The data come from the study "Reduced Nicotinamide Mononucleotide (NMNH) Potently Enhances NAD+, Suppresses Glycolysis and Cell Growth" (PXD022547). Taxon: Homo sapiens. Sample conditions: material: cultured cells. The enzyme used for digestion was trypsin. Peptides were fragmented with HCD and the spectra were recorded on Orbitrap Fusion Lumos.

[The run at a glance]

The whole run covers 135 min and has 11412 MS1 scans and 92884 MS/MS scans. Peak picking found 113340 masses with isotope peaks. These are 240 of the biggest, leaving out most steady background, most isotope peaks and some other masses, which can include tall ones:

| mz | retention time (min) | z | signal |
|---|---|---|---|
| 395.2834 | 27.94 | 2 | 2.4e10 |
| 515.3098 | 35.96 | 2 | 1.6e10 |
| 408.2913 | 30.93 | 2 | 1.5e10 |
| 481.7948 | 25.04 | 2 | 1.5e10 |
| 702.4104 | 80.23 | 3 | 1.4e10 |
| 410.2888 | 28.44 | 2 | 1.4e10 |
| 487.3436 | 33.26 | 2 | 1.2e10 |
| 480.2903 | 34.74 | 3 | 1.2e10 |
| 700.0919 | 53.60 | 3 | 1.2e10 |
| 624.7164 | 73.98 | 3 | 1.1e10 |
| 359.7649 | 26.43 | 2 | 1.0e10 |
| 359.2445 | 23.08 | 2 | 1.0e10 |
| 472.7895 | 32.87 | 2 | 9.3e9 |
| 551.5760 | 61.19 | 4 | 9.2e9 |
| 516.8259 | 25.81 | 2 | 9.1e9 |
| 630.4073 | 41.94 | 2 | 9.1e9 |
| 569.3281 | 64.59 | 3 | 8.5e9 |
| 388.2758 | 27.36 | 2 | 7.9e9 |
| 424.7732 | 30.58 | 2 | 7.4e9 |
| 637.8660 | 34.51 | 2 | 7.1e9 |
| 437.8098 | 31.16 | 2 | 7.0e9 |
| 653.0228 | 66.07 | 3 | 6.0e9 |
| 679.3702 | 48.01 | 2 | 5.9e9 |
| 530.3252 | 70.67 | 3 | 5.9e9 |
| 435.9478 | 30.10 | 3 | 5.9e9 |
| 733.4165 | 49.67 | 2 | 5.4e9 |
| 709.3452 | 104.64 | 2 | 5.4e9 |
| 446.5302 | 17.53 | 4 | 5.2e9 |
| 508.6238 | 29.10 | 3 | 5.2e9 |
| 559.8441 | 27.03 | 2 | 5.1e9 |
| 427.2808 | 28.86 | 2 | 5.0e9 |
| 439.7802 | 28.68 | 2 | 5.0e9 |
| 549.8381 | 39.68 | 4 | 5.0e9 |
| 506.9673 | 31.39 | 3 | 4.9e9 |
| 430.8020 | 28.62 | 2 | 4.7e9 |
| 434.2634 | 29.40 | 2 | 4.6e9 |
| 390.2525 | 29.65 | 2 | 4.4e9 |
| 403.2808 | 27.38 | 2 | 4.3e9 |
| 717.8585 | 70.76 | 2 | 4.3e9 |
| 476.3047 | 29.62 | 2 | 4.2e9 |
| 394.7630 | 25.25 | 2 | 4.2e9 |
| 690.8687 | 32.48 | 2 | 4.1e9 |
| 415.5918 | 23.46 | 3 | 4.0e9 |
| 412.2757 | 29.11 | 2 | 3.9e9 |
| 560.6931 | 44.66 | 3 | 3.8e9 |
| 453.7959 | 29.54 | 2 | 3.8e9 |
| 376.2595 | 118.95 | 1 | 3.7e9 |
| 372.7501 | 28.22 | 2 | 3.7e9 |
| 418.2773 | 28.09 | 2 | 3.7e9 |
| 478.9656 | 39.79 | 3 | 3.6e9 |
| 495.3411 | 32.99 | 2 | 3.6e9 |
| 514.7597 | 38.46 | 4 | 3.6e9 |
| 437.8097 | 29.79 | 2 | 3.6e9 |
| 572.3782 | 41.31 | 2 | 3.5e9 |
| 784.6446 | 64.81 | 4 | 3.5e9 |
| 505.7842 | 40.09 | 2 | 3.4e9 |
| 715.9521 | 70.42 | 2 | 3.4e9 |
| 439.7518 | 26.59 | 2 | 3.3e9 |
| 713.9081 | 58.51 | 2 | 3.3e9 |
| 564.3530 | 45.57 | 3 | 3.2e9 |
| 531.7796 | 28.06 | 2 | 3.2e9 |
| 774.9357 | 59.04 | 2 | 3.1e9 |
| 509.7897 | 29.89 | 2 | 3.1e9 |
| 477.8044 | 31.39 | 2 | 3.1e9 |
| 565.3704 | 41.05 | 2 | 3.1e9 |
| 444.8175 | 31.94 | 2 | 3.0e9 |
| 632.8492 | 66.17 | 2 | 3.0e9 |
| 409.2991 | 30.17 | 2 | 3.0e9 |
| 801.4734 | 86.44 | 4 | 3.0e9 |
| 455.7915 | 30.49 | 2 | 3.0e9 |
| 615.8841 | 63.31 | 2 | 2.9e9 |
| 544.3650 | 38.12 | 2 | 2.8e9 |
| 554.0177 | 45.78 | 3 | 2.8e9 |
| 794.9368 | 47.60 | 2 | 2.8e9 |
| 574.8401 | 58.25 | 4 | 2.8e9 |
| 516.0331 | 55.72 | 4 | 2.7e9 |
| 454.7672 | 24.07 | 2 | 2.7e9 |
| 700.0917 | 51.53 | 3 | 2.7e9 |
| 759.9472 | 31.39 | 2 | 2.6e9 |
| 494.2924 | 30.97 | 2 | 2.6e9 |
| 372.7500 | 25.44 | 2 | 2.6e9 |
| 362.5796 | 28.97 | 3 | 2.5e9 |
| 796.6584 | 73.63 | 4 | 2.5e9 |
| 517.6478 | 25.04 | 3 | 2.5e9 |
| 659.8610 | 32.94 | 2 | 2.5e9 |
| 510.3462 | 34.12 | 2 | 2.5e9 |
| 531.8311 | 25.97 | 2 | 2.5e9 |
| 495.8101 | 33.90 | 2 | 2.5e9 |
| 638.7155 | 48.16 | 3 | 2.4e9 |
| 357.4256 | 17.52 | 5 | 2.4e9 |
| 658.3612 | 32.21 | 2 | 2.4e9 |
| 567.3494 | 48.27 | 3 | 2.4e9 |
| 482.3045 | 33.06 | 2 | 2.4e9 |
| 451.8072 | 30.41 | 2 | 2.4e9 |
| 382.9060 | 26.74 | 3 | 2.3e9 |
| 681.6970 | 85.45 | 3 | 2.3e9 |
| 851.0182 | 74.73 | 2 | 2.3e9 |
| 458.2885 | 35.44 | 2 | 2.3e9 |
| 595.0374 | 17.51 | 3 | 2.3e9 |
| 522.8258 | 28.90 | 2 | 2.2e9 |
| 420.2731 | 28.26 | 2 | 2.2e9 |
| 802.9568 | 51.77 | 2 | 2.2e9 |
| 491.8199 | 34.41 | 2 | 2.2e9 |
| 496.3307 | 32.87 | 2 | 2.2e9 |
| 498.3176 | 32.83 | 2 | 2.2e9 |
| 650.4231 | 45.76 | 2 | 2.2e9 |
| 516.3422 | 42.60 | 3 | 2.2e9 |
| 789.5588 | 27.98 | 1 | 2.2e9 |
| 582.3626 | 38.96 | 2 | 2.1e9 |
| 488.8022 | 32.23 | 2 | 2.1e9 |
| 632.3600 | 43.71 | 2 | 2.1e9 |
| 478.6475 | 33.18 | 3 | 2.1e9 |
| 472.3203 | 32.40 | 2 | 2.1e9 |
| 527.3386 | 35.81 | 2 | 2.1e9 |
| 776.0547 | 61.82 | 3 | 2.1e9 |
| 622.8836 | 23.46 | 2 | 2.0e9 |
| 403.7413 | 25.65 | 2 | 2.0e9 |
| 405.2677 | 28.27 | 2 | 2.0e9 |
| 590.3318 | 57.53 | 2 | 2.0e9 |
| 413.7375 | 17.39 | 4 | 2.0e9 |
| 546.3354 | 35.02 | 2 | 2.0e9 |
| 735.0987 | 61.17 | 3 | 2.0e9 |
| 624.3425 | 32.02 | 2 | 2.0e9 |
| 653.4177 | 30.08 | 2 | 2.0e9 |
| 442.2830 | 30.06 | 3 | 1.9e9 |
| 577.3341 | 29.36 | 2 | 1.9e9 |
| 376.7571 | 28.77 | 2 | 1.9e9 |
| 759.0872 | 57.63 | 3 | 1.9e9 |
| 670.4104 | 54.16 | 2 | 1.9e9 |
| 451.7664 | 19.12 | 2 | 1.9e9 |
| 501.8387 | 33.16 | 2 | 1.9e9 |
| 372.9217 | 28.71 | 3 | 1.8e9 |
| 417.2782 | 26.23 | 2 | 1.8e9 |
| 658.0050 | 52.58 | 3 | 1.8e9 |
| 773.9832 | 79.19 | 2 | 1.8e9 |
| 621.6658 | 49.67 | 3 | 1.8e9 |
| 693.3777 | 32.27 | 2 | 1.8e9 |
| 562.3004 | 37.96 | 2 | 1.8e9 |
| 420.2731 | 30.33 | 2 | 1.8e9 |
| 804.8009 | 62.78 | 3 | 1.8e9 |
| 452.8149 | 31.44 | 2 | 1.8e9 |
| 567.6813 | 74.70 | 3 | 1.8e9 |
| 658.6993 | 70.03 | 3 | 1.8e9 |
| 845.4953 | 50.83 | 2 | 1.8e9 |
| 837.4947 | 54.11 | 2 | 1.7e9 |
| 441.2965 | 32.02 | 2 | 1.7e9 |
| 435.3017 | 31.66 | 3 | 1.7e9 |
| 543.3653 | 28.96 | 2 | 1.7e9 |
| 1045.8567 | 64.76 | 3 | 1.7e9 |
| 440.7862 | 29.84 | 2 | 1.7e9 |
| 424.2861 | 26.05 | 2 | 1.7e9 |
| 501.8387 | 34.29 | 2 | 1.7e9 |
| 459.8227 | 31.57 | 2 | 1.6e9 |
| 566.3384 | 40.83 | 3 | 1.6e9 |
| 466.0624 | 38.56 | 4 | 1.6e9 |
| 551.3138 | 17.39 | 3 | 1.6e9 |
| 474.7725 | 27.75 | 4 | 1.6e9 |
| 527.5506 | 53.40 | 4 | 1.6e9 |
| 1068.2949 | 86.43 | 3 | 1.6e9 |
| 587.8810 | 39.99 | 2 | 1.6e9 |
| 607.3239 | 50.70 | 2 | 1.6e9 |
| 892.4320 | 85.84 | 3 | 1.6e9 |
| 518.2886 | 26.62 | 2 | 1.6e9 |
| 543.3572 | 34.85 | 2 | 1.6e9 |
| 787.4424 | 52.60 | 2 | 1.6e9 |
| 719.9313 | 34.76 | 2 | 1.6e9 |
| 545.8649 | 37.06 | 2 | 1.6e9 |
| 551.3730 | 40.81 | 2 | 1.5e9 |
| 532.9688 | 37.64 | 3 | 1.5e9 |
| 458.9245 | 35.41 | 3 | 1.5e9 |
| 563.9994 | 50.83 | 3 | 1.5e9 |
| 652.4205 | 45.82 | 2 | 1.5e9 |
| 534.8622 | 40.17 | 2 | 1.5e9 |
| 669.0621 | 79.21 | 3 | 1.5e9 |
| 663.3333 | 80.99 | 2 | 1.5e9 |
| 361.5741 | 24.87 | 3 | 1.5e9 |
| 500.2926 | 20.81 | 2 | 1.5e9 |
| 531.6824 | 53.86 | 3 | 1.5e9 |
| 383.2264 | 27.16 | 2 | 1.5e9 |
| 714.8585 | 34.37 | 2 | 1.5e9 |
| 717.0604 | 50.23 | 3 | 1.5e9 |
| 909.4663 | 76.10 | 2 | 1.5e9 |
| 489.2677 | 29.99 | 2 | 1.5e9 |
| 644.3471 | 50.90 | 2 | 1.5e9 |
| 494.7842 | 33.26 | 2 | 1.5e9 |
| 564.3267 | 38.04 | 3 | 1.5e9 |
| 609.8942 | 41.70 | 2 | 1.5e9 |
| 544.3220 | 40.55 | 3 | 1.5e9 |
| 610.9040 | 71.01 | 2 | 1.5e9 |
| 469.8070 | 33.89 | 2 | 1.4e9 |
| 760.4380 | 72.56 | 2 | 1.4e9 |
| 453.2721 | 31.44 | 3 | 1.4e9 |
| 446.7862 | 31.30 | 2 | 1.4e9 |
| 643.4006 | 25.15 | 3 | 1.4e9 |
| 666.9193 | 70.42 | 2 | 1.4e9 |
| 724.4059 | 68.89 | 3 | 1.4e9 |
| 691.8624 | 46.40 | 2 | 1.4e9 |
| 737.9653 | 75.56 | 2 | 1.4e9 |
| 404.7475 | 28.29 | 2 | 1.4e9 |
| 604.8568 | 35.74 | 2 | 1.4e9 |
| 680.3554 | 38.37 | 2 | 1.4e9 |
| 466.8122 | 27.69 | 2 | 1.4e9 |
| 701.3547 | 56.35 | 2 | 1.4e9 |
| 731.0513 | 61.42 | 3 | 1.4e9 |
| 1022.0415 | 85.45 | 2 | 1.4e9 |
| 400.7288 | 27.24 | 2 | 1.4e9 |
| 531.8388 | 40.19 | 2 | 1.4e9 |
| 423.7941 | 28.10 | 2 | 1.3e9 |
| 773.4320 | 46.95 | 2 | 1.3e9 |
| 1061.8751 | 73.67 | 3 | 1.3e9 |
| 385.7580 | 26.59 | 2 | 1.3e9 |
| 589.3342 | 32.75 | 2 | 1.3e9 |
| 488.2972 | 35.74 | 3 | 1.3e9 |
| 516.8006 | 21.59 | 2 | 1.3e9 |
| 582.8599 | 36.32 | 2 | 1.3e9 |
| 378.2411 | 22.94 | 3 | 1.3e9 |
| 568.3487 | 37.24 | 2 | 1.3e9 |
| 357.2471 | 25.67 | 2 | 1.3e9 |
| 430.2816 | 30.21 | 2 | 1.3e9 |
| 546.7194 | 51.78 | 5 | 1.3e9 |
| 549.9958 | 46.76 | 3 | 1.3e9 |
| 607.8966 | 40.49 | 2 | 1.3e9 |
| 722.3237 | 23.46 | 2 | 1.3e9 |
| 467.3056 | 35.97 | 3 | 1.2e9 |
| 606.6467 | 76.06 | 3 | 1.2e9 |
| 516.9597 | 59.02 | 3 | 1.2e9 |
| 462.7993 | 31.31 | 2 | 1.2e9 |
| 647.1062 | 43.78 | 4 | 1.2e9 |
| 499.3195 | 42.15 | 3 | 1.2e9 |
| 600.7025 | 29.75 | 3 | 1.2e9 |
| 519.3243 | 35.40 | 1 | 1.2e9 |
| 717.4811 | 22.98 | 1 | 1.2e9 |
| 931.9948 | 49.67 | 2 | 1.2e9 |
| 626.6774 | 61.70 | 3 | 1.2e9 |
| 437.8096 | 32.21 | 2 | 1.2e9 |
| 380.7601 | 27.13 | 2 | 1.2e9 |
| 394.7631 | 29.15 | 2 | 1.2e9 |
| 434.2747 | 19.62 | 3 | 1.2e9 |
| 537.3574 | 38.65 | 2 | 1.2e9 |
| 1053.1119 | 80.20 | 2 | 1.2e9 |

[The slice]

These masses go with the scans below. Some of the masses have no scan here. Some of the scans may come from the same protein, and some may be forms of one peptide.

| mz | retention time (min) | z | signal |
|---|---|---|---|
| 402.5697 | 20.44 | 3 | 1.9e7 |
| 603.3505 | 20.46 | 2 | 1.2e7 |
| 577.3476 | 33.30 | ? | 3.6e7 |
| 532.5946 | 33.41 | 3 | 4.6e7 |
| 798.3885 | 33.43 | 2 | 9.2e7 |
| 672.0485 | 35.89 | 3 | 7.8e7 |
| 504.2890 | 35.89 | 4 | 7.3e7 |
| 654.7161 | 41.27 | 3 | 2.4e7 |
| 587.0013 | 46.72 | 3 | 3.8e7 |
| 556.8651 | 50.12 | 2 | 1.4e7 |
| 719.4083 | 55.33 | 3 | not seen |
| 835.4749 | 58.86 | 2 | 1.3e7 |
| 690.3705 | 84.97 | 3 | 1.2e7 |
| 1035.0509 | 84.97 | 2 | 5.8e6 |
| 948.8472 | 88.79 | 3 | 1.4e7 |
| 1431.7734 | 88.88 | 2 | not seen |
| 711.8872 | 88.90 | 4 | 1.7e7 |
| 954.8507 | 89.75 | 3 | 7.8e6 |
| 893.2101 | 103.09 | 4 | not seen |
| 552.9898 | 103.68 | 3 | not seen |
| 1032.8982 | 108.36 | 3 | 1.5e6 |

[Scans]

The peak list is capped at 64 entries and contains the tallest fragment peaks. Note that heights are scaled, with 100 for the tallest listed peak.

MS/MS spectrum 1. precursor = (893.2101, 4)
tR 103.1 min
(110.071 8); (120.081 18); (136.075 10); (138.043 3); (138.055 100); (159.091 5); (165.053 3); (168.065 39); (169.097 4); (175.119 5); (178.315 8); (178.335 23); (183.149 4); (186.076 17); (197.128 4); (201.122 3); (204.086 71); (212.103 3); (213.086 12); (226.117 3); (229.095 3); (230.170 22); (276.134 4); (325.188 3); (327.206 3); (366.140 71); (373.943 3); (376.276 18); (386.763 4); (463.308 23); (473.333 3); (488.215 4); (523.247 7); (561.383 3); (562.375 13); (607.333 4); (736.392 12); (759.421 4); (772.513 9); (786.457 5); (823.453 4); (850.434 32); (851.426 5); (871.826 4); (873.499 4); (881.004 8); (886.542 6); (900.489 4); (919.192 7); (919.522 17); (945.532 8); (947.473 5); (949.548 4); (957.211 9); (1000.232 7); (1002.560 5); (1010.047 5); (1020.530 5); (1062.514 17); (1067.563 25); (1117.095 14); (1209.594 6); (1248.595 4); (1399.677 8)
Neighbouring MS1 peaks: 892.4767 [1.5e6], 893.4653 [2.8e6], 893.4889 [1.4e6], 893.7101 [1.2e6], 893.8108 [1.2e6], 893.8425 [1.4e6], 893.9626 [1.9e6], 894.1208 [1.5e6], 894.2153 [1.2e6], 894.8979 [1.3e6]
Marked peaks: 376.276 y(1)+; 463.308 y(2)+; 562.375 y(3)+; 772.513 y(5)+; 386.763 y(5)++; 881.004 y(13)++; 945.532 y(14)++; 1010.047 y(15)++; 1067.563 y(16)++; 1117.095 y(17)++; 736.392 b(4)+; 850.434 b(5)+; 1062.514 b(7)+; 1209.594 b(8)+; 1399.677 b(21)++; 325.188 int LNP; 488.215 int FENP; 120.081 immonium F; 230.170 tag ion
Candidate: [TMT6plex]-VMFENPDFQVDEESEEFRLLNPLVSK[TMT6plex]
ID confidence: 0.99
From: Nucleolar protein 10 (NOL10, Q9BSC4)

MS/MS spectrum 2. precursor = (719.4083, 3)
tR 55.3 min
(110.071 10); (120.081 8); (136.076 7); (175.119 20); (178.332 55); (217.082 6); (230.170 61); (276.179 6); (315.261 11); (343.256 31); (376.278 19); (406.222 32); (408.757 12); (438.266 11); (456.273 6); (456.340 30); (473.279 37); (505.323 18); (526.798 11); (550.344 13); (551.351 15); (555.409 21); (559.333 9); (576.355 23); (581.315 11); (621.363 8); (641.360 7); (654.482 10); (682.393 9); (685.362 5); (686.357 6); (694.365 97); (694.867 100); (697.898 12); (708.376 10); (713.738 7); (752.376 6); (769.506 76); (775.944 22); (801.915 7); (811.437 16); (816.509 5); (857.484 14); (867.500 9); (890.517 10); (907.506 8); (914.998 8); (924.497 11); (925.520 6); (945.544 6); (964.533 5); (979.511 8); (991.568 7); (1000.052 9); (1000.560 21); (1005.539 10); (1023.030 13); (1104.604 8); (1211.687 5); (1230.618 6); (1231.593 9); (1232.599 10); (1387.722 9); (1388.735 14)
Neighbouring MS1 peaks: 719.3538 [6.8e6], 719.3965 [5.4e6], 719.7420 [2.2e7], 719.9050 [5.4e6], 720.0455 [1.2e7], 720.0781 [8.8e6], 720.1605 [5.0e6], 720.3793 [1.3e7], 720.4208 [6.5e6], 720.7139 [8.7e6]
Marked peaks: 175.119 y(1)+; 816.509 y(4)+; 408.757 y(4)++; 945.544 y(5)+; 473.279 y(5)++; 581.315 y(7)++; 1387.722 y(9)+; 694.365 y(9)++; 343.256 b(1)+; 456.340 b(2)+; 555.409 b(3)+; 654.482 b(4)+; 769.506 b(5)+; 1211.687 b(9)+; 685.362 y(9)-H2O++; 315.261 a(1)+; 713.738 p-NH3+++; 110.071 immonium H; 120.081 immonium F; 230.170 tag ion; 694.867 y(9)++ isotope; 1388.735 y(9)+ isotope
Candidate: [TMT6plex]-LLVVDPETDEHFK[TMT6plex]R
ID confidence: 0.99
From: Na(+)/H(+) exchange regulatory cofactor NHE-RF2 (NHERF2, Q15599)

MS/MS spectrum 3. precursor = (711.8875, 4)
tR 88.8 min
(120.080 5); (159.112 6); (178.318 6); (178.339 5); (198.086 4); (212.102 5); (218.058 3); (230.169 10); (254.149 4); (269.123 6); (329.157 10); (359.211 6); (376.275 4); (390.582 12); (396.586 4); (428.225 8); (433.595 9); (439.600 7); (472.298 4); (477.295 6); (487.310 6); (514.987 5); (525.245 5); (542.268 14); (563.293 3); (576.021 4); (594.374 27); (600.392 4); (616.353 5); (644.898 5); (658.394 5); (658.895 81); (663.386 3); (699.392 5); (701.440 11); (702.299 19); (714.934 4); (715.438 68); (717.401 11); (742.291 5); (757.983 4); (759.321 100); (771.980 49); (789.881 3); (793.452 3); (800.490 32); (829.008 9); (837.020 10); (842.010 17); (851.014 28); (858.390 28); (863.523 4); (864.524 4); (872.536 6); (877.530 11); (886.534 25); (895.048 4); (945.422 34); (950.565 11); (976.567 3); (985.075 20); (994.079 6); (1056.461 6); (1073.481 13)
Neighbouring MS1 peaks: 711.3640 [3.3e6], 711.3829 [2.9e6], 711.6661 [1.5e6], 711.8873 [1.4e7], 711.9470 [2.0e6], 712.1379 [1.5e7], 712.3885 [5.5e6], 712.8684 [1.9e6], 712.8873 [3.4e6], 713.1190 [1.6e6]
Marked peaks: 329.157 y(3)+; 428.225 y(4)+; 542.268 y(5)+; 702.299 y(6)+; 759.321 y(7)+; 858.390 y(8)+; 945.422 y(9)+; 1073.481 y(10)+; 359.211 b(1)+; 472.298 b(2)+; 616.353 b(4)+; 717.401 b(5)+; 594.374 b(7)++; 658.895 b(8)++; 715.438 b(9)++; 771.980 b(10)++; 800.490 b(11)++; 851.014 b(12)++; 886.534 b(13)++; 950.565 b(14)++; 994.079 b(15)++; 525.245 y(5)-NH3+; 742.291 y(7)-NH3+; 1056.461 y(10)-NH3+; 699.392 b(5)-H2O+; 842.010 b(12)-H2O++; 877.530 b(13)-H2O++; 985.075 b(15)-H2O++; 218.058 int GC[Carbamidomethyl]; 487.310 int K[TMT6plex]E; 600.392 int IK[TMT6plex]E; 701.440 int TIK[TMT6plex]E; 230.169 tag ion
Candidate: [TMT6plex]-ELSGTIK[TMT6plex]EILGTAQSVGC[Carbamidomethyl]NVD[Dehydrated]GR
ID confidence: 0.85
Runners-up: another sequence or form (0.15)
From: Large ribosomal subunit protein uL11 (RPL12, P30050)

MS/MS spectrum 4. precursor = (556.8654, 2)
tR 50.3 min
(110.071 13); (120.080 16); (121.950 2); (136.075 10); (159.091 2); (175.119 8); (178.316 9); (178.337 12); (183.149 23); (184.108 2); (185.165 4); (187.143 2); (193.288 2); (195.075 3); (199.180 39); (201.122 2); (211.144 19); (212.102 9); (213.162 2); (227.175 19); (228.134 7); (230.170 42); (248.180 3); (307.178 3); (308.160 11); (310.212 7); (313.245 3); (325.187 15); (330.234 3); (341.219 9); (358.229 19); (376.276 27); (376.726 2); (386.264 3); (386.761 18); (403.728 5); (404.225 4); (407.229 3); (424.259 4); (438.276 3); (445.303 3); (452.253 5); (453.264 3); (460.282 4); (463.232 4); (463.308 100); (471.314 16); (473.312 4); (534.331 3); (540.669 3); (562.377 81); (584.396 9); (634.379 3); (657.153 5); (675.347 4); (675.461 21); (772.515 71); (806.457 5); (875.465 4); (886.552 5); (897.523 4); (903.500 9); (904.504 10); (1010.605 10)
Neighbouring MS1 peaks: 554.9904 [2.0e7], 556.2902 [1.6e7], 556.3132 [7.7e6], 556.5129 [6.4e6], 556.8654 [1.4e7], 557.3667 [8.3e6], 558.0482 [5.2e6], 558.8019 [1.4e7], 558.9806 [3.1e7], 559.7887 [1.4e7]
Compared with scan 1, the neutral mass is about 2457.10 Da lighter. Recurring here: that scan's y(1)+, y(2)+, y(3)+, y(5)+ and y(5)++.
Marked peaks: 376.276 y(1)+; 463.308 y(2)+; 562.377 y(3)+; 675.461 y(4)+; 772.515 y(5)+; 386.761 y(5)++; 886.552 y(6)+; 227.175 b(2)+; 341.219 b(3)+; 438.276 b(4)+; 445.303 y(2)-H2O+; 534.331 b(5)-NH3+; 199.180 a(2)+; 183.149 int PL-CO; 184.108 int NP-CO; 185.165 int LV-CO; 211.144 int PL; 212.102 int NP; 213.162 int LV; 228.134 int LN; 310.212 int PLV; 325.187 int LNP; 424.259 int NPLV; 230.170 tag ion
Candidate: LLNPLVSK[TMT6plex]
ID confidence: 0.90
Runners-up: ILNPLVSK[TMT6plex] (0.05)
From: Nucleolar protein 10 (NOL10, Q9BSC4) (or a close relative)

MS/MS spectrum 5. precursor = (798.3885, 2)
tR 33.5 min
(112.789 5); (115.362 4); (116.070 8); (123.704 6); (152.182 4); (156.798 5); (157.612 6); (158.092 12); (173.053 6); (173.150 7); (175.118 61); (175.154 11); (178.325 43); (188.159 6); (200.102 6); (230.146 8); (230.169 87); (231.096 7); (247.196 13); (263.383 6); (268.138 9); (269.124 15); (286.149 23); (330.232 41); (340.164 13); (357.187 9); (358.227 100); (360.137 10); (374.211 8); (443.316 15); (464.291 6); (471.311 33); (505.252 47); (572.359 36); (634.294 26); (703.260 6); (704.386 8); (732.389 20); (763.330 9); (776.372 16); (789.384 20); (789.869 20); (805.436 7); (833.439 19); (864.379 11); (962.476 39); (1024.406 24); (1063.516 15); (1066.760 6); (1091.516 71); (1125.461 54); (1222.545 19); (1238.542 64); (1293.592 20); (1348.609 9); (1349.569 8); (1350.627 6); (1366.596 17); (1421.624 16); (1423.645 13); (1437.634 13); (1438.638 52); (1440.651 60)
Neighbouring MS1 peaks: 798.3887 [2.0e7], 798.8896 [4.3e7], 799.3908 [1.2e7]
Marked peaks: 175.118 y(1)+; 374.211 y(3)+; 505.252 y(4)+; 634.294 y(5)+; 763.330 y(6)+; 864.379 y(7)+; 1024.406 y(8)+; 1125.461 y(9)+; 1238.542 y(10)+; 358.227 b(1)+; 471.311 b(2)+; 572.359 b(3)+; 732.389 b(4)+; 833.439 b(5)+; 962.476 b(6)+; 1091.516 b(7)+; 1222.545 b(8)+; 1293.592 b(9)+; 158.092 y(1)-NH3+; 286.149 y(2)-NH3+; 357.187 y(3)-NH3+; 330.232 a(1)+; 443.316 a(2)+; 805.436 a(5)+; 1063.516 a(7)+; 789.384 p-H2O++; 789.869 p-NH3++; 200.102 int AQ; 231.096 int TE; 360.137 int TEE; 230.169 tag ion
Candidate: [TMT6plex]-QLTC[Carbamidomethyl]TEEMAQR
ID confidence: 0.99
From: Na(+)/H(+) exchange regulatory cofactor NHE-RF2 (NHERF2, Q15599)

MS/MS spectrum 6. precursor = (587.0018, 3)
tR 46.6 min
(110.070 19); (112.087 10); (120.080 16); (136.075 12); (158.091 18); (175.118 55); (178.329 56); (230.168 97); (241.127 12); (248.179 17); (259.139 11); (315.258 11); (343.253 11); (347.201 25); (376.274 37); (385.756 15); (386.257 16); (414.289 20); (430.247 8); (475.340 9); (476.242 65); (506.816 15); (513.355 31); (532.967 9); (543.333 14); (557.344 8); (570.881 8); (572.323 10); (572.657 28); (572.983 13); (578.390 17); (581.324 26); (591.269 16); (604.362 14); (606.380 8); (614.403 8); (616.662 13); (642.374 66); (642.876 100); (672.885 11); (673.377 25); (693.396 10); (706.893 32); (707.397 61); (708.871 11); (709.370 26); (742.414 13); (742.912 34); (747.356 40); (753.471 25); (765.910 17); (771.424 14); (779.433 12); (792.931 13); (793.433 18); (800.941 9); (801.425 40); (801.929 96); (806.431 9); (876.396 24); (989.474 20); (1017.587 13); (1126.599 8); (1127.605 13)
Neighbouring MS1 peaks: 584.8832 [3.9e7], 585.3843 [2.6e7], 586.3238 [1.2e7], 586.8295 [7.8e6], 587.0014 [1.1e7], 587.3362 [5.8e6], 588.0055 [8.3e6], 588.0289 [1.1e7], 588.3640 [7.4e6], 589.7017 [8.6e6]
Marked peaks: 175.118 y(1)+; 347.201 y(3)+; 476.242 y(4)+; 591.269 y(5)+; 747.356 y(7)+; 876.396 y(8)+; 989.474 y(9)+; 708.871 y(13)++; 343.253 b(1)+; 414.289 b(2)+; 513.355 b(3)+; 614.403 b(4)+; 385.756 b(5)++; 506.816 b(7)++; 642.374 b(10)++; 706.893 b(11)++; 742.414 b(12)++; 792.931 b(13)++; 158.091 y(1)-NH3+; 259.139 y(2)-NH3+; 753.471 b(5)-NH3+; 315.258 a(1)+; 581.324 p-NH3+++; 112.087 immonium R-NH3; 230.168 tag ion; 642.876 b(10)++ isotope; 793.433 b(13)++ isotope
Candidate: [TMT6plex]-LAVTRLEGVDEATR
ID confidence: 0.99
From: NADPH:adrenodoxin oxidoreductase, mitochondrial (FDXR, P22570)

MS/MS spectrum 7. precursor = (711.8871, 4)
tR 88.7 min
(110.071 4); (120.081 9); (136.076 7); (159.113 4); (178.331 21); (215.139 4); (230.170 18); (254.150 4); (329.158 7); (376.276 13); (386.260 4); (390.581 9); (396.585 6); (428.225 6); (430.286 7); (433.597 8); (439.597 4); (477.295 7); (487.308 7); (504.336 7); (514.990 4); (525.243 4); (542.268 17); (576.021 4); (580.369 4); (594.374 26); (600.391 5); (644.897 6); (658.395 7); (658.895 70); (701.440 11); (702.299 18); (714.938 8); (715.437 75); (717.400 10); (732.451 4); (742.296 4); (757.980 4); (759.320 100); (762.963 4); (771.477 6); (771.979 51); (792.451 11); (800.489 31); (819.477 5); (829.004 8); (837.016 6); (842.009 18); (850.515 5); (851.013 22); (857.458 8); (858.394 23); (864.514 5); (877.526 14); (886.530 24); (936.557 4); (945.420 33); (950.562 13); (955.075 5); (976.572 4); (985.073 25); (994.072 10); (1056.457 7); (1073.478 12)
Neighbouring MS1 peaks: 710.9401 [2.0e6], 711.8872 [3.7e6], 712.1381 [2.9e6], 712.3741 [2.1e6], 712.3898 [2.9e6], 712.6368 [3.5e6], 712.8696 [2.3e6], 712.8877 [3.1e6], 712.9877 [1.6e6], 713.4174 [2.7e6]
Same precursor as scan 3 and at about the same time. Shared peaks include scan 3's y(3)+, y(4)+, y(5)+, y(6)+, y(7)+, y(8)+, y(9)+ and y(10)+.
Marked peaks: 329.158 y(3)+; 428.225 y(4)+; 542.268 y(5)+; 702.299 y(6)+; 759.320 y(7)+; 858.394 y(8)+; 945.420 y(9)+; 1073.478 y(10)+; 717.400 b(5)+; 594.374 b(7)++; 658.895 b(8)++; 715.437 b(9)++; 771.979 b(10)++; 800.489 b(11)++; 851.013 b(12)++; 886.530 b(13)++; 950.562 b(14)++; 994.072 b(15)++; 525.243 y(5)-NH3+; 742.296 y(7)-NH3+; 1056.457 y(10)-NH3+; 842.009 b(12)-H2O++; 877.526 b(13)-H2O++; 985.073 b(15)-H2O++; 215.139 int TI; 487.308 int K[TMT6plex]E; 600.391 int IK[TMT6plex]E; 701.440 int TIK[TMT6plex]E; 230.170 tag ion
Candidate: [TMT6plex]-ELSGTIK[TMT6plex]EILGTAQSVGC[Carbamidomethyl]NVD[Dehydrated]GR
ID confidence: 0.85
Runners-up: another sequence or form (0.15)
From: Large ribosomal subunit protein uL11 (RPL12, P30050)

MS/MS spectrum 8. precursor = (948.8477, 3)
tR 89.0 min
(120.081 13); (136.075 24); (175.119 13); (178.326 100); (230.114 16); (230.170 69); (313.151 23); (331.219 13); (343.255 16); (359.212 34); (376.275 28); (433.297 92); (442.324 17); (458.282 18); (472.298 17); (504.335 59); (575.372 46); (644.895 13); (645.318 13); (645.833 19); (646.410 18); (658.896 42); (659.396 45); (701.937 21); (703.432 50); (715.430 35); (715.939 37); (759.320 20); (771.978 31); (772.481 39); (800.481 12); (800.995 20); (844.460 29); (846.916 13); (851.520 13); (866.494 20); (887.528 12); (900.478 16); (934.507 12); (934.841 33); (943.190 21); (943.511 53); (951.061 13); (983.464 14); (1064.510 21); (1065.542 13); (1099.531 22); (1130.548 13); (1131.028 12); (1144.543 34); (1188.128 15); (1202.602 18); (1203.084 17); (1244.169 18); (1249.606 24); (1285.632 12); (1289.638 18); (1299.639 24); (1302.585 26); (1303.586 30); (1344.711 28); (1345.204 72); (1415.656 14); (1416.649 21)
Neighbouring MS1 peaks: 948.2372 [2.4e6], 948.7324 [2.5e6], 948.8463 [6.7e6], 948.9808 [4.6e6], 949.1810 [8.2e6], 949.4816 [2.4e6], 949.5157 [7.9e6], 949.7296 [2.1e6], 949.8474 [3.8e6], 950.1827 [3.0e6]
Marked peaks: 175.119 y(1)+; 759.320 y(7)+; 1302.585 y(13)+; 1415.656 y(14)+; 359.212 b(1)+; 472.298 b(2)+; 658.896 b(8)++; 715.430 b(9)++; 771.978 b(10)++; 800.481 b(11)++; 331.219 a(1)+; 230.170 tag ion; 659.396 b(8)++ isotope; 772.481 b(10)++ isotope; 1303.586 y(13)+ isotope; 1416.649 y(14)+ isotope
Candidate: [TMT6plex]-ELSGTIK[TMT6plex]EILGTAQSVGC[Carbamidomethyl]NVD[Dehydrated]GR
ID confidence: 0.35
Runners-up: another sequence or form (0.65)
From: Large ribosomal subunit protein uL11 (RPL12, P30050), if the peptide is right

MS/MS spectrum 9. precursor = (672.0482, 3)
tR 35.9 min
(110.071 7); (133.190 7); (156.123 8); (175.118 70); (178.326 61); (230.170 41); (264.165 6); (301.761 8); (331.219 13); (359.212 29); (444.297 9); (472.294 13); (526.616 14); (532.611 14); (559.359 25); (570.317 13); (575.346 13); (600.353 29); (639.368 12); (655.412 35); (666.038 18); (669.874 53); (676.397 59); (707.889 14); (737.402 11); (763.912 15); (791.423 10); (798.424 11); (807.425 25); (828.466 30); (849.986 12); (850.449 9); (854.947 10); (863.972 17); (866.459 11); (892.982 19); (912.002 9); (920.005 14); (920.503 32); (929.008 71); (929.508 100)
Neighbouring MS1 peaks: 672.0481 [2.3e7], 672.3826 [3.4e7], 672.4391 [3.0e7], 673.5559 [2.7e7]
Marked peaks: 175.118 y(1)+; 575.346 y(5)+; 676.397 y(6)+; 791.423 y(7)+; 639.368 y(9)++; 707.889 y(10)++; 828.466 y(12)++; 359.212 b(1)+; 472.294 b(2)+; 600.353 b(3)+; 737.402 b(4)+; 866.459 b(5)+; 669.874 b(7)++; 763.912 b(9)++; 807.425 b(10)++; 863.972 b(11)++; 920.503 b(12)++; 798.424 b(10)-H2O++; 912.002 b(12)-NH3++; 331.219 a(1)+; 444.297 a(2)+; 666.038 p-H2O+++; 110.071 immonium H; 230.170 tag ion
Candidate: [TMT6plex]-ELQHEK[TMT6plex]DTSSLLR
ID confidence: 0.99
From: RUN and FYVE domain-containing protein 1 (RUFY1, Q96T51)

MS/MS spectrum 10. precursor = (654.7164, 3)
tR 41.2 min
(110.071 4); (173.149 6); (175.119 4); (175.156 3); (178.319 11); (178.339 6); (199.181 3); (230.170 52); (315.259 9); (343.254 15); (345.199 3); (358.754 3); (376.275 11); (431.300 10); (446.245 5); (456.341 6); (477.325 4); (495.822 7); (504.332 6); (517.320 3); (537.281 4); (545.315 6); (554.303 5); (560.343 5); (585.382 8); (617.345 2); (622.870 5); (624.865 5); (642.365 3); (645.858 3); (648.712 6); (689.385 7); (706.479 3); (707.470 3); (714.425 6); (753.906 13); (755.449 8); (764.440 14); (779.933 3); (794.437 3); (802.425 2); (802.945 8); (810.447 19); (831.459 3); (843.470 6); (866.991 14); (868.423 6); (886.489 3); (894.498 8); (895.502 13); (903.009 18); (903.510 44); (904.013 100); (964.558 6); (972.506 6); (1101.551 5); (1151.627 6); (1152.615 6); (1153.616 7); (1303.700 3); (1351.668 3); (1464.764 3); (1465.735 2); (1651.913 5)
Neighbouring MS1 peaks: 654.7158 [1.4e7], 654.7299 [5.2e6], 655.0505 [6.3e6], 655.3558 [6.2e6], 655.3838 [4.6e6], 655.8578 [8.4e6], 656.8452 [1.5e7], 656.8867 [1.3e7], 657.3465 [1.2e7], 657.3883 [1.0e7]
Marked peaks: 376.275 y(1)+; 504.332 y(2)+; 431.300 y(3)++; 495.822 y(4)++; 560.343 y(5)++; 624.865 y(6)++; 689.385 y(7)++; 753.906 y(8)++; 810.447 y(9)++; 343.254 b(1)+; 456.341 b(2)+; 585.382 b(3)+; 714.425 b(4)+; 843.470 b(5)+; 972.506 b(6)+; 1101.551 b(7)+; 315.259 a(1)+; 648.712 p-H2O+++; 230.170 tag ion
Candidate: [TMT6plex]-LIEEEEEK[TMT6plex]QK[TMT6plex]
ID confidence: 0.99
From: Nucleolar protein 10 (NOL10, Q9BSC4)
Further peaks fit a co-eluting peptide: [TMT6plex]-DTVPLPPGGAR, charge 2, m/z 654.88; its peaks: 175.119 y(1)+; 446.245 b(2)+; 545.315 b(3)+; 554.303 y(6)+; 642.365 b(4)+; 755.449 b(5)+; 764.440 y(8)+; 964.558 y(10)+

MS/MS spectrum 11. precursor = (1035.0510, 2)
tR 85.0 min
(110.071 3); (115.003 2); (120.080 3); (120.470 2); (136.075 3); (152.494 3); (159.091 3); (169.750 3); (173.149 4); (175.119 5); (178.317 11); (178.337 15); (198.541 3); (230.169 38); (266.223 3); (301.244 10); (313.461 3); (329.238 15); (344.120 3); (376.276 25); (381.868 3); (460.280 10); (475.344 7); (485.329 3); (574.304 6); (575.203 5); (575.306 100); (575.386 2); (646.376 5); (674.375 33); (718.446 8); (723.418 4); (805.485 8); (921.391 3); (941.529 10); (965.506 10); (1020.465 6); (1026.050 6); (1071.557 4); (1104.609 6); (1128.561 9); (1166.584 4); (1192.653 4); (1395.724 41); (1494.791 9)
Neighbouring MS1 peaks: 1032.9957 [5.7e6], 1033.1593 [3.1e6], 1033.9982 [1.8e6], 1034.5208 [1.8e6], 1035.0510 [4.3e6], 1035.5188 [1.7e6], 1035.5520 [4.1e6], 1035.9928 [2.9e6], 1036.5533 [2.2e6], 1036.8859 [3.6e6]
Marked peaks: 376.276 y(1)+; 475.344 y(2)+; 718.446 y(4)+; 805.485 y(5)+; 965.506 y(6)+; 1128.561 y(7)+; 1395.724 y(10)+; 1494.791 y(11)+; 329.238 b(1)+; 460.280 b(2)+; 575.306 b(3)+; 674.375 b(4)+; 941.529 b(7)+; 1104.609 b(8)+; 301.244 a(1)+; 646.376 a(4)+; 1026.050 p-H2O++; 136.075 immonium Y; 159.091 immonium W; 230.169 tag ion
Candidate: [TMT6plex]-VMDVPGLYC[Carbamidomethyl]SGWVK[TMT6plex]
ID confidence: 0.99
From: NADPH:adrenodoxin oxidoreductase, mitochondrial (FDXR, P22570)

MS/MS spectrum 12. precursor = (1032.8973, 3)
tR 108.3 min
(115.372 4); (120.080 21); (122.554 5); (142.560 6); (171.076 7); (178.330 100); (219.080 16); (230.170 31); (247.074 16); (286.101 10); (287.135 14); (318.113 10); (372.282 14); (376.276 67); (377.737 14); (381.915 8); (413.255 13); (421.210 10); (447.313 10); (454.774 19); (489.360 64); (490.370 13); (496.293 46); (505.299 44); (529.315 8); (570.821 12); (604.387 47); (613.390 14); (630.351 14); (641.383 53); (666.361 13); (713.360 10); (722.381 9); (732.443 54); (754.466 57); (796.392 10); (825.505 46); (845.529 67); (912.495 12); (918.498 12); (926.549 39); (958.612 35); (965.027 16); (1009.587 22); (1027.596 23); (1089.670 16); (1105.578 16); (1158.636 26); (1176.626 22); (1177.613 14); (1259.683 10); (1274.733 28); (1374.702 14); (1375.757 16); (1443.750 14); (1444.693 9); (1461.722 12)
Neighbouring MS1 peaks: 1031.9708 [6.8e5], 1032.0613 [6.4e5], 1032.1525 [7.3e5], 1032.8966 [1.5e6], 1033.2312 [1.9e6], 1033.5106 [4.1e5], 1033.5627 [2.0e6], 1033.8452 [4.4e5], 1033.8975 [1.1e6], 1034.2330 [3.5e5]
Marked peaks: 376.276 y(1)+; 489.360 y(2)+; 604.387 y(3)+; 732.443 y(4)+; 845.529 y(5)+; 958.612 y(6)+; 1274.733 y(9)+; 641.383 b(5)+; 754.466 b(6)+; 825.505 b(7)+; 926.549 b(8)+; 1027.596 b(9)+; 1158.636 b(10)+; 1259.683 b(11)+; 1374.702 b(12)+; 1009.587 b(9)-H2O+; 613.390 a(5)+; 287.135 int TGQ; 120.080 immonium F; 230.170 tag ion
Candidate: [TMT6plex]-GPTGVIATTMTDSFLTGQMLLQDLK[TMT6plex]
ID confidence: 0.99
From: NADPH:adrenodoxin oxidoreductase, mitochondrial (FDXR, P22570)

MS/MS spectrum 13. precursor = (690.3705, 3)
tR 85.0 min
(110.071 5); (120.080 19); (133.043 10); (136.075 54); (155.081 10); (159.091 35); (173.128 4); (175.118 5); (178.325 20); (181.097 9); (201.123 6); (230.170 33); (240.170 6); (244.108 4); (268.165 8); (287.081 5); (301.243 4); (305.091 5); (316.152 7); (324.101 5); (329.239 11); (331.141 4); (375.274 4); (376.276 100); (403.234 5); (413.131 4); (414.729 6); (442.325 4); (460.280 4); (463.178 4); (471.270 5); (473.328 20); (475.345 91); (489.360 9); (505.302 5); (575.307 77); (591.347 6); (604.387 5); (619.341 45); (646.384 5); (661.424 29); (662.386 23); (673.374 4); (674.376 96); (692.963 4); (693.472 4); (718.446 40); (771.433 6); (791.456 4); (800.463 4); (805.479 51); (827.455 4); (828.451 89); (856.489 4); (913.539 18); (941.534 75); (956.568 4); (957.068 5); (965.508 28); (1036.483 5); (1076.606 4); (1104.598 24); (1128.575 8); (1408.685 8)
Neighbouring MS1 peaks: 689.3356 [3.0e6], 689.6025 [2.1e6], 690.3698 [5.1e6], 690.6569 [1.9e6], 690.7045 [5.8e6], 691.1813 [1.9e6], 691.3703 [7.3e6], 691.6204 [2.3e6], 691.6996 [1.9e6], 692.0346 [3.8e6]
The same neutral mass as scan 11, at another charge and at about the same time. The peaks in common include that scan's b(7)+, b(8)+, y(1)+, y(2)+, y(4)+, y(5)+, y(6)+ and y(7)+.
Marked peaks: 376.276 y(1)+; 475.345 y(2)+; 661.424 y(3)+; 718.446 y(4)+; 805.479 y(5)+; 965.508 y(6)+; 1128.575 y(7)+; 329.239 b(1)+; 460.280 b(2)+; 575.307 b(3)+; 674.376 b(4)+; 771.433 b(5)+; 828.451 b(6)+; 941.534 b(7)+; 1104.598 b(8)+; 1408.685 b(11)+; 301.243 a(1)+; 646.384 a(4)+; 913.539 a(7)+; 1076.606 a(8)+; 155.081 int PG; 244.108 int GW; 268.165 int PGL; 287.081 int C[Carbamidomethyl]SG-H2O; 305.091 int C[Carbamidomethyl]SG; 324.101 int YC[Carbamidomethyl]; 331.141 int SGW; 133.043 immonium C(cam); 136.075 immonium Y; 159.091 immonium W; 230.170 tag ion
Candidate: [TMT6plex]-VMDVPGLYC[Carbamidomethyl]SGWVK[TMT6plex]
ID confidence: 0.99
From: NADPH:adrenodoxin oxidoreductase, mitochondrial (FDXR, P22570)

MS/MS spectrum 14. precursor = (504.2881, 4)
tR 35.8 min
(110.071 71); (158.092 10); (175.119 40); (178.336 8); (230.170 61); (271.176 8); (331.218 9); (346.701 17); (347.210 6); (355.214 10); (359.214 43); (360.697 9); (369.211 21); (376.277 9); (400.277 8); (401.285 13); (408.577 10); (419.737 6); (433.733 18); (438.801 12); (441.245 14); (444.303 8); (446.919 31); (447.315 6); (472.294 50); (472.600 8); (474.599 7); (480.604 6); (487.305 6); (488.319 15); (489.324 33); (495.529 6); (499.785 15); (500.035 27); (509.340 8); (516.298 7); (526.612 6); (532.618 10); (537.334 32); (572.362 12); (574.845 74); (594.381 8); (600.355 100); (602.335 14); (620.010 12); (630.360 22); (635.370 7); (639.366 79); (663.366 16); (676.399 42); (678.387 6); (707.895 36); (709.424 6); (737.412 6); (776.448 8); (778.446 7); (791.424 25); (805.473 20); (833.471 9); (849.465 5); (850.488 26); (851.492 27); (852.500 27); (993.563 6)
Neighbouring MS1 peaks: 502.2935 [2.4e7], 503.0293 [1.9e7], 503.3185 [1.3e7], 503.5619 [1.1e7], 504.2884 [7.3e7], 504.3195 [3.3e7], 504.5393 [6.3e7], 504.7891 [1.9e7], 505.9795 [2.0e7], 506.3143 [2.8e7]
Same neutral mass as scan 9, at another charge and at about the same time. The peaks in common include that scan's b(2)+, b(3)+, b(4)+, y(1)+, y(6)+, y(7)+, y(9)++ and y(10)++.
Marked peaks: 175.119 y(1)+; 401.285 y(3)+; 488.319 y(4)+; 676.399 y(6)+; 791.424 y(7)+; 574.845 y(8)++; 639.366 y(9)++; 707.895 y(10)++; 359.214 b(1)+; 472.294 b(2)+; 600.355 b(3)+; 737.412 b(4)+; 369.211 b(4)++; 433.733 b(5)++; 408.577 b(6)+++; 446.919 b(7)+++; 480.604 b(8)+++; 158.092 y(1)-NH3+; 271.176 y(2)-NH3+; 630.360 y(9)-H2O++; 360.697 b(4)-NH3++; 331.218 a(1)+; 444.303 a(2)+; 572.362 a(3)+; 709.424 a(4)+; 499.785 p-H2O++++; 500.035 p-NH3++++; 487.305 int EK[TMT6plex]; 602.335 int EK[TMT6plex]D; 110.071 immonium H; 230.170 tag ion
Candidate: [TMT6plex]-ELQHEK[TMT6plex]DTSSLLR
ID confidence: 0.99
From: RUN and FYVE domain-containing protein 1 (RUFY1, Q96T51)

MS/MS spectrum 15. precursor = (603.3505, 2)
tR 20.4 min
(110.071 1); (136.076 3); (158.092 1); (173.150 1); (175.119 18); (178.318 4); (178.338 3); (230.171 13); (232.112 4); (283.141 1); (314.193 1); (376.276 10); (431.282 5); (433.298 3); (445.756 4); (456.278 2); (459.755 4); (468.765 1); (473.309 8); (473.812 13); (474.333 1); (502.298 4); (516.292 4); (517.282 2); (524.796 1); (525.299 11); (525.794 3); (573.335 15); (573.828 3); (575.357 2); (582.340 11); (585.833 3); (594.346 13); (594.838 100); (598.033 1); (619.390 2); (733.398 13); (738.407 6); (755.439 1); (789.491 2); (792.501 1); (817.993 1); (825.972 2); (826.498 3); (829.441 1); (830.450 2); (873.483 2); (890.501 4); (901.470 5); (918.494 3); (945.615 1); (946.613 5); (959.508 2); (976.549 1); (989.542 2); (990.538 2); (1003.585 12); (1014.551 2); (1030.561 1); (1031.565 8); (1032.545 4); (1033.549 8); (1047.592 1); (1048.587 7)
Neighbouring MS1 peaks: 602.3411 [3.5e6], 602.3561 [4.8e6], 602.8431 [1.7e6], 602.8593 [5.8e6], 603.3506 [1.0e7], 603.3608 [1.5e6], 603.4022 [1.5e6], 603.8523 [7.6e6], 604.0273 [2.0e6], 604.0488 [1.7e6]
Marked peaks: 175.119 y(1)+; 733.398 y(6)+; 473.309 b(2)+; 314.193 b(4)++; 755.439 b(5)+; 918.494 b(6)+; 459.755 b(6)++; 1031.565 b(7)+; 516.292 b(7)++; 158.092 y(1)-NH3+; 456.278 b(2)-NH3+; 738.407 b(5)-NH3+; 901.470 b(6)-NH3+; 1014.551 b(7)-NH3+; 890.501 a(6)+; 1003.585 a(7)+; 594.346 p-H2O++; 594.838 p-NH3++; 283.141 int PGQ; 136.076 immonium Y; 230.171 tag ion
Candidate: [TMT6plex]-SRPGQYIR
ID confidence: 0.98
From: Na(+)/H(+) exchange regulatory cofactor NHE-RF2 (NHERF2, Q15599)

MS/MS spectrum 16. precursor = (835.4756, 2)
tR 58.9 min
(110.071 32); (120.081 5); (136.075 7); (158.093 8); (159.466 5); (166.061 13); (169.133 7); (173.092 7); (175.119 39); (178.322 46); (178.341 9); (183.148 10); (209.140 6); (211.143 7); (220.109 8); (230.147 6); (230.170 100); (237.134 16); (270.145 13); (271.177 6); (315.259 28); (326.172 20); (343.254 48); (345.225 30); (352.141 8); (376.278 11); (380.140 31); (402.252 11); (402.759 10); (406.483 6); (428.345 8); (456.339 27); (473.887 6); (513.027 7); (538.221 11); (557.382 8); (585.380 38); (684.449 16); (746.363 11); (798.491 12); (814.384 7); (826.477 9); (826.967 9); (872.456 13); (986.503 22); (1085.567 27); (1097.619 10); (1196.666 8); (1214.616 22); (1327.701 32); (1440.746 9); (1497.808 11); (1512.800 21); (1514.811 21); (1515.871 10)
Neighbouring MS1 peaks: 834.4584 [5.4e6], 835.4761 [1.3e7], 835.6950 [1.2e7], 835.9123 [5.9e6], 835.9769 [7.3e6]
Marked peaks: 175.119 y(1)+; 345.225 y(3)+; 872.456 y(8)+; 986.503 y(9)+; 1085.567 y(10)+; 1214.616 y(11)+; 1327.701 y(12)+; 343.254 b(1)+; 456.339 b(2)+; 585.380 b(3)+; 684.449 b(4)+; 798.491 b(5)+; 1097.619 b(8)+; 1196.666 b(9)+; 158.093 y(1)-NH3+; 271.177 y(2)-NH3+; 315.259 a(1)+; 428.345 a(2)+; 557.382 a(3)+; 826.477 p-H2O++; 826.967 p-NH3++; 230.170 tag ion
Candidate: [TMT6plex]-LIEVNGQNVEGLR
ID confidence: 0.99
From: Na(+)/H(+) exchange regulatory cofactor NHE-RF2 (NHERF2, Q15599)

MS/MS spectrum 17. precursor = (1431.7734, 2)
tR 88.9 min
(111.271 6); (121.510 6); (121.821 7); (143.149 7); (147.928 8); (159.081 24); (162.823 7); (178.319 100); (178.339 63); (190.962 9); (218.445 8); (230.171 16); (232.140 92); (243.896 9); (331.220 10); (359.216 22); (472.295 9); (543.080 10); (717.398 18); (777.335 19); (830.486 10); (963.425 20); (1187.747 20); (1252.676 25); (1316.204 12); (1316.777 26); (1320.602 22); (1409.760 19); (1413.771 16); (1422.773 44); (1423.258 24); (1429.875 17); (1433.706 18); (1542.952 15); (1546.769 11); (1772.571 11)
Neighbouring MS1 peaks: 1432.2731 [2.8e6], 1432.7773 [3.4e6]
Compared with scan 3, the neutral mass is about 18.01 Da heavier. The peaks in common include scan 3's b(1)+, b(2)+ and b(5)+. Moved by the same mass: that scan's y(7)+ to 777.335, y(9)+ to 963.425.
Marked peaks: 232.140 y(2)+; 777.335 y(7)+; 963.425 y(9)+; 1320.602 y(13)+; 1433.706 y(14)+; 1546.769 y(15)+; 1252.676 y(22)++; 359.216 b(1)+; 472.295 b(2)+; 717.398 b(5)+; 830.486 b(6)+; 1187.747 b(7)+; 1316.777 b(8)+; 1429.875 b(9)+; 1542.952 b(10)+; 1316.204 b(21)++; 331.220 a(1)+; 1422.773 p-H2O++; 1423.258 p-NH3++; 230.171 tag ion
Candidate: [TMT6plex]-ELSGTIK[TMT6plex]EILGTAQSVGC[Carbamidomethyl]NVDGR
ID confidence: 0.99
From: Large ribosomal subunit protein uL11 (RPL12, P30050)

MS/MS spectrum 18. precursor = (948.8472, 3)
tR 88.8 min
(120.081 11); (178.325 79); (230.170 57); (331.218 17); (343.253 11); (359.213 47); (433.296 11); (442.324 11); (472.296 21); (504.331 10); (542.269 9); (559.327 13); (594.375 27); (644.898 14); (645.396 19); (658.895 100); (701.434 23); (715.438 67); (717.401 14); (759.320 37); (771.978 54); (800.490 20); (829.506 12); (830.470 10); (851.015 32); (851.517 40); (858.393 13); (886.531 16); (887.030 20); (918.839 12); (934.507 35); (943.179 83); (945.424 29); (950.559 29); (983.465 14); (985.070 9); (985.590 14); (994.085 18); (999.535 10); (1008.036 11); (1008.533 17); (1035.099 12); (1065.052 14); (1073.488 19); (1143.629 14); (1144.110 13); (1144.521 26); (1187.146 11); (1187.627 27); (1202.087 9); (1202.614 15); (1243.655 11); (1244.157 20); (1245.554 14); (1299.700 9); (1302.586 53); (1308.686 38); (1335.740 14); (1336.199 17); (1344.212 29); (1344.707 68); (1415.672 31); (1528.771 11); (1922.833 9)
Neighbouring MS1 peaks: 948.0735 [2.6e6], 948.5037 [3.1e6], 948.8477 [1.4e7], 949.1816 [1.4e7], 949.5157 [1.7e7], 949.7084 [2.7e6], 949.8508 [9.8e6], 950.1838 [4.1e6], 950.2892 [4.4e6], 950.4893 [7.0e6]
The same neutral mass as scan 7, at another charge and at about the same time. The peaks in common include scan 7's b(13)++, b(14)++, b(15)++, y(5)+, y(7)+, y(8)+, y(9)+ and y(10)+.
Marked peaks: 542.269 y(5)+; 759.320 y(7)+; 858.393 y(8)+; 945.424 y(9)+; 1073.488 y(10)+; 1144.521 y(11)+; 1245.554 y(12)+; 1302.586 y(13)+; 1415.672 y(14)+; 1528.771 y(15)+; 1008.036 y(17)++; 1243.655 y(22)++; 359.213 b(1)+; 472.296 b(2)+; 559.327 b(3)+; 717.401 b(5)+; 830.470 b(6)+; 594.375 b(7)++; 658.895 b(8)++; 715.438 b(9)++; 771.978 b(10)++; 800.490 b(11)++; 851.015 b(12)++; 886.531 b(13)++; 950.559 b(14)++; 994.085 b(15)++; 985.070 b(15)-H2O++; 1035.099 b(16)-NH3++; 331.218 a(1)+; 943.179 p-NH3+++; 230.170 tag ion; 851.517 b(12)++ isotope; 887.030 b(13)++ isotope; 1008.533 y(17)++ isotope; 1244.157 y(22)++ isotope
Candidate: [TMT6plex]-ELSGTIK[TMT6plex]EILGTAQSVGC[Carbamidomethyl]NVD[Dehydrated]GR
ID confidence: 0.80
Runners-up: another sequence or form (0.20)
From: Large ribosomal subunit protein uL11 (RPL12, P30050), if the peptide is right

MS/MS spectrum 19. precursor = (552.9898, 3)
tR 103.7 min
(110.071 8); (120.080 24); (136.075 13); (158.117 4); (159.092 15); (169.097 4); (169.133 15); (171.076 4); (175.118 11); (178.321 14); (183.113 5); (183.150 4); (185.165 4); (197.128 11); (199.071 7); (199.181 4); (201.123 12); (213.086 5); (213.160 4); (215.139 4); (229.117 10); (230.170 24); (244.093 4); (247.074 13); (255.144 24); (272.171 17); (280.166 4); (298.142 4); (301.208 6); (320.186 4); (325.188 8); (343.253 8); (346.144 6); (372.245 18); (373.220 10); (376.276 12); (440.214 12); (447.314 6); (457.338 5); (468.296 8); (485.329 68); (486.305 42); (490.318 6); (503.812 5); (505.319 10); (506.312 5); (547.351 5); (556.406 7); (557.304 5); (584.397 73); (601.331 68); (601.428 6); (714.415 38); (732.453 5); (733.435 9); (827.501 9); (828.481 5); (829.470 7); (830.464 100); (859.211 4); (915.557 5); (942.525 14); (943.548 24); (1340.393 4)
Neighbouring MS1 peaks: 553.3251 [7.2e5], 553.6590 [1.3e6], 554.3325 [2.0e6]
Marked peaks: 175.118 y(1)+; 272.171 y(2)+; 373.220 y(3)+; 486.305 y(4)+; 601.331 y(5)+; 714.415 y(6)+; 827.501 y(7)+; 942.525 y(8)+; 301.208 b(1)+; 372.245 b(2)+; 485.329 b(3)+; 584.397 b(4)+; 830.464 b(6)+; 943.548 b(7)+; 255.144 y(2)-NH3+; 468.296 y(4)-H2O+; 457.338 a(3)+; 556.406 a(4)+; 915.557 a(7)+; 185.165 int LV-CO; 197.128 int LT-H2O; 201.123 int DL-CO; 213.160 int LV; 215.139 int LT; 229.117 int DL; 247.074 int MD; 346.144 int VMD; 230.170 tag ion
Candidate: [TMT6plex]-AALVMDLIDLTPR
ID confidence: 0.99
From: Histone-lysine N-methyltransferase, H3 lysine-36 specific (NSD1, Q96L73)

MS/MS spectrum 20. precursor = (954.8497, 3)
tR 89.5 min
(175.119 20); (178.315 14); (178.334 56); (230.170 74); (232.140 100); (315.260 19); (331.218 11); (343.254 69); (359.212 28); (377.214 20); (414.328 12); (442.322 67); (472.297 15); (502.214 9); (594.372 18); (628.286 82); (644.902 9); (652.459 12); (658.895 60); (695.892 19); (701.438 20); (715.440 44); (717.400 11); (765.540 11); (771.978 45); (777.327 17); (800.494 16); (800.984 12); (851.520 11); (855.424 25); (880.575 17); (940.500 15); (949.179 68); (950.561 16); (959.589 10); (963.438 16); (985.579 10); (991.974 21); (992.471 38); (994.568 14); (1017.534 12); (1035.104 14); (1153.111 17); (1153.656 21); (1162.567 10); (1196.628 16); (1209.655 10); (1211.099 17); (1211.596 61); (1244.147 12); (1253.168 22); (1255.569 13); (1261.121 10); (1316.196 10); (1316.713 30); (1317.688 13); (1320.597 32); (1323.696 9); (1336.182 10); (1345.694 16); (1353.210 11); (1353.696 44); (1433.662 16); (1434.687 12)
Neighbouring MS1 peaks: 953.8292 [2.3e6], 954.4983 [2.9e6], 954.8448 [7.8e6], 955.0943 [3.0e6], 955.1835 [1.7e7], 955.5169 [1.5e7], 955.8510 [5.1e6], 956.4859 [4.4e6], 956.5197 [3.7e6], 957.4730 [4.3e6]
Same neutral mass as scan 17, at another charge. Shared peaks include scan 17's b(1)+, b(2)+, b(5)+, b(21)++, y(2)+, y(7)+, y(9)+ and y(13)+.
Marked peaks: 175.119 y(1)+; 232.140 y(2)+; 777.327 y(7)+; 963.438 y(9)+; 1320.597 y(13)+; 1433.662 y(14)+; 359.212 b(1)+; 472.297 b(2)+; 717.400 b(5)+; 594.372 b(7)++; 658.895 b(8)++; 715.440 b(9)++; 771.978 b(10)++; 800.494 b(11)++; 950.561 b(14)++; 1316.196 b(21)++; 1244.147 y(22)-NH3++; 1035.104 b(16)-NH3++; 331.218 a(1)+; 949.179 p-NH3+++; 701.438 int TIK[TMT6plex]E; 230.170 tag ion
Candidate: [TMT6plex]-ELSGTIK[TMT6plex]EILGTAQSVGC[Carbamidomethyl]NVDGR
ID confidence: 0.99
From: Large ribosomal subunit protein uL11 (RPL12, P30050)

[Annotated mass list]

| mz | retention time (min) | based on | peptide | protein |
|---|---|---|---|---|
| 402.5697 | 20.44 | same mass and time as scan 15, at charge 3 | [TMT6plex]-SRPGQYIR | NHERF2 |
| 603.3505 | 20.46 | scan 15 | [TMT6plex]-SRPGQYIR | NHERF2 |
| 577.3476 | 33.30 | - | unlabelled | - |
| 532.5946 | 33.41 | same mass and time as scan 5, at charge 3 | [TMT6plex]-QLTC[Carbamidomethyl]TEEMAQR | NHERF2 |
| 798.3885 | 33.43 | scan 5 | [TMT6plex]-QLTC[Carbamidomethyl]TEEMAQR | NHERF2 |
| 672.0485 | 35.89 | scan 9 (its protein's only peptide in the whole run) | [TMT6plex]-ELQHEK[TMT6plex]DTSSLLR | RUFY1 (rests on one peptide) |
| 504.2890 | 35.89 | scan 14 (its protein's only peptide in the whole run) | [TMT6plex]-ELQHEK[TMT6plex]DTSSLLR | RUFY1 (rests on one peptide) |
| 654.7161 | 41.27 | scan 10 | [TMT6plex]-LIEEEEEK[TMT6plex]QK[TMT6plex] | NOL10 |
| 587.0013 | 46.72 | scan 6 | [TMT6plex]-LAVTRLEGVDEATR | FDXR |
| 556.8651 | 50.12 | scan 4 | LLNPLVSK[TMT6plex] | NOL10 (or a close relative) |
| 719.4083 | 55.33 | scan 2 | [TMT6plex]-LLVVDPETDEHFK[TMT6plex]R | NHERF2 |
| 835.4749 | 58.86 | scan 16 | [TMT6plex]-LIEVNGQNVEGLR | NHERF2 |
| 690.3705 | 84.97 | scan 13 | [TMT6plex]-VMDVPGLYC[Carbamidomethyl]SGWVK[TMT6plex] | FDXR |
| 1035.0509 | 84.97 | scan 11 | [TMT6plex]-VMDVPGLYC[Carbamidomethyl]SGWVK[TMT6plex] | FDXR |
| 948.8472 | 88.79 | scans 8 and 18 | [TMT6plex]-ELSGTIK[TMT6plex]EILGTAQSVGC[Carbamidomethyl]NVD[Dehydrated]GR (uncertain) | RPL12, if the peptide is right |
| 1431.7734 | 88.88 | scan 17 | [TMT6plex]-ELSGTIK[TMT6plex]EILGTAQSVGC[Carbamidomethyl]NVDGR | RPL12 |
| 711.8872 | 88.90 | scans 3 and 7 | [TMT6plex]-ELSGTIK[TMT6plex]EILGTAQSVGC[Carbamidomethyl]NVD[Dehydrated]GR | RPL12 |
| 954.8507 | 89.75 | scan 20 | [TMT6plex]-ELSGTIK[TMT6plex]EILGTAQSVGC[Carbamidomethyl]NVDGR | RPL12 |
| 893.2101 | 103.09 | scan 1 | [TMT6plex]-VMFENPDFQVDEESEEFRLLNPLVSK[TMT6plex] | NOL10 |
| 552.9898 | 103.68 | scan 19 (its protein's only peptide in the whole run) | [TMT6plex]-AALVMDLIDLTPR | NSD1 (rests on one peptide) |
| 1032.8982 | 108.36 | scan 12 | [TMT6plex]-GPTGVIATTMTDSFLTGQMLLQDLK[TMT6plex] | FDXR |

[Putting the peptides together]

- Scans 1, 4 and 10: 3 peptides of Nucleolar protein 10 (NOL10, Q9BSC4). These scans cover residues 457-466 and 487-512 of its 688 residues. 1 of the peptides could also come from a close relative.
- Scans 2, 5, 15 and 16: 4 peptides of Na(+)/H(+) exchange regulatory cofactor NHE-RF2 (NHERF2, Q15599). These scans cover residues 100-110, 170-177, 196-208 and 225-238 of its 337 residues.
- Scans 6, 11, 12 and 13: 3 peptides of NADPH:adrenodoxin oxidoreductase, mitochondrial (FDXR, P22570). These scans cover residues 328-341, 387-400 and 402-426 of its 491 residues.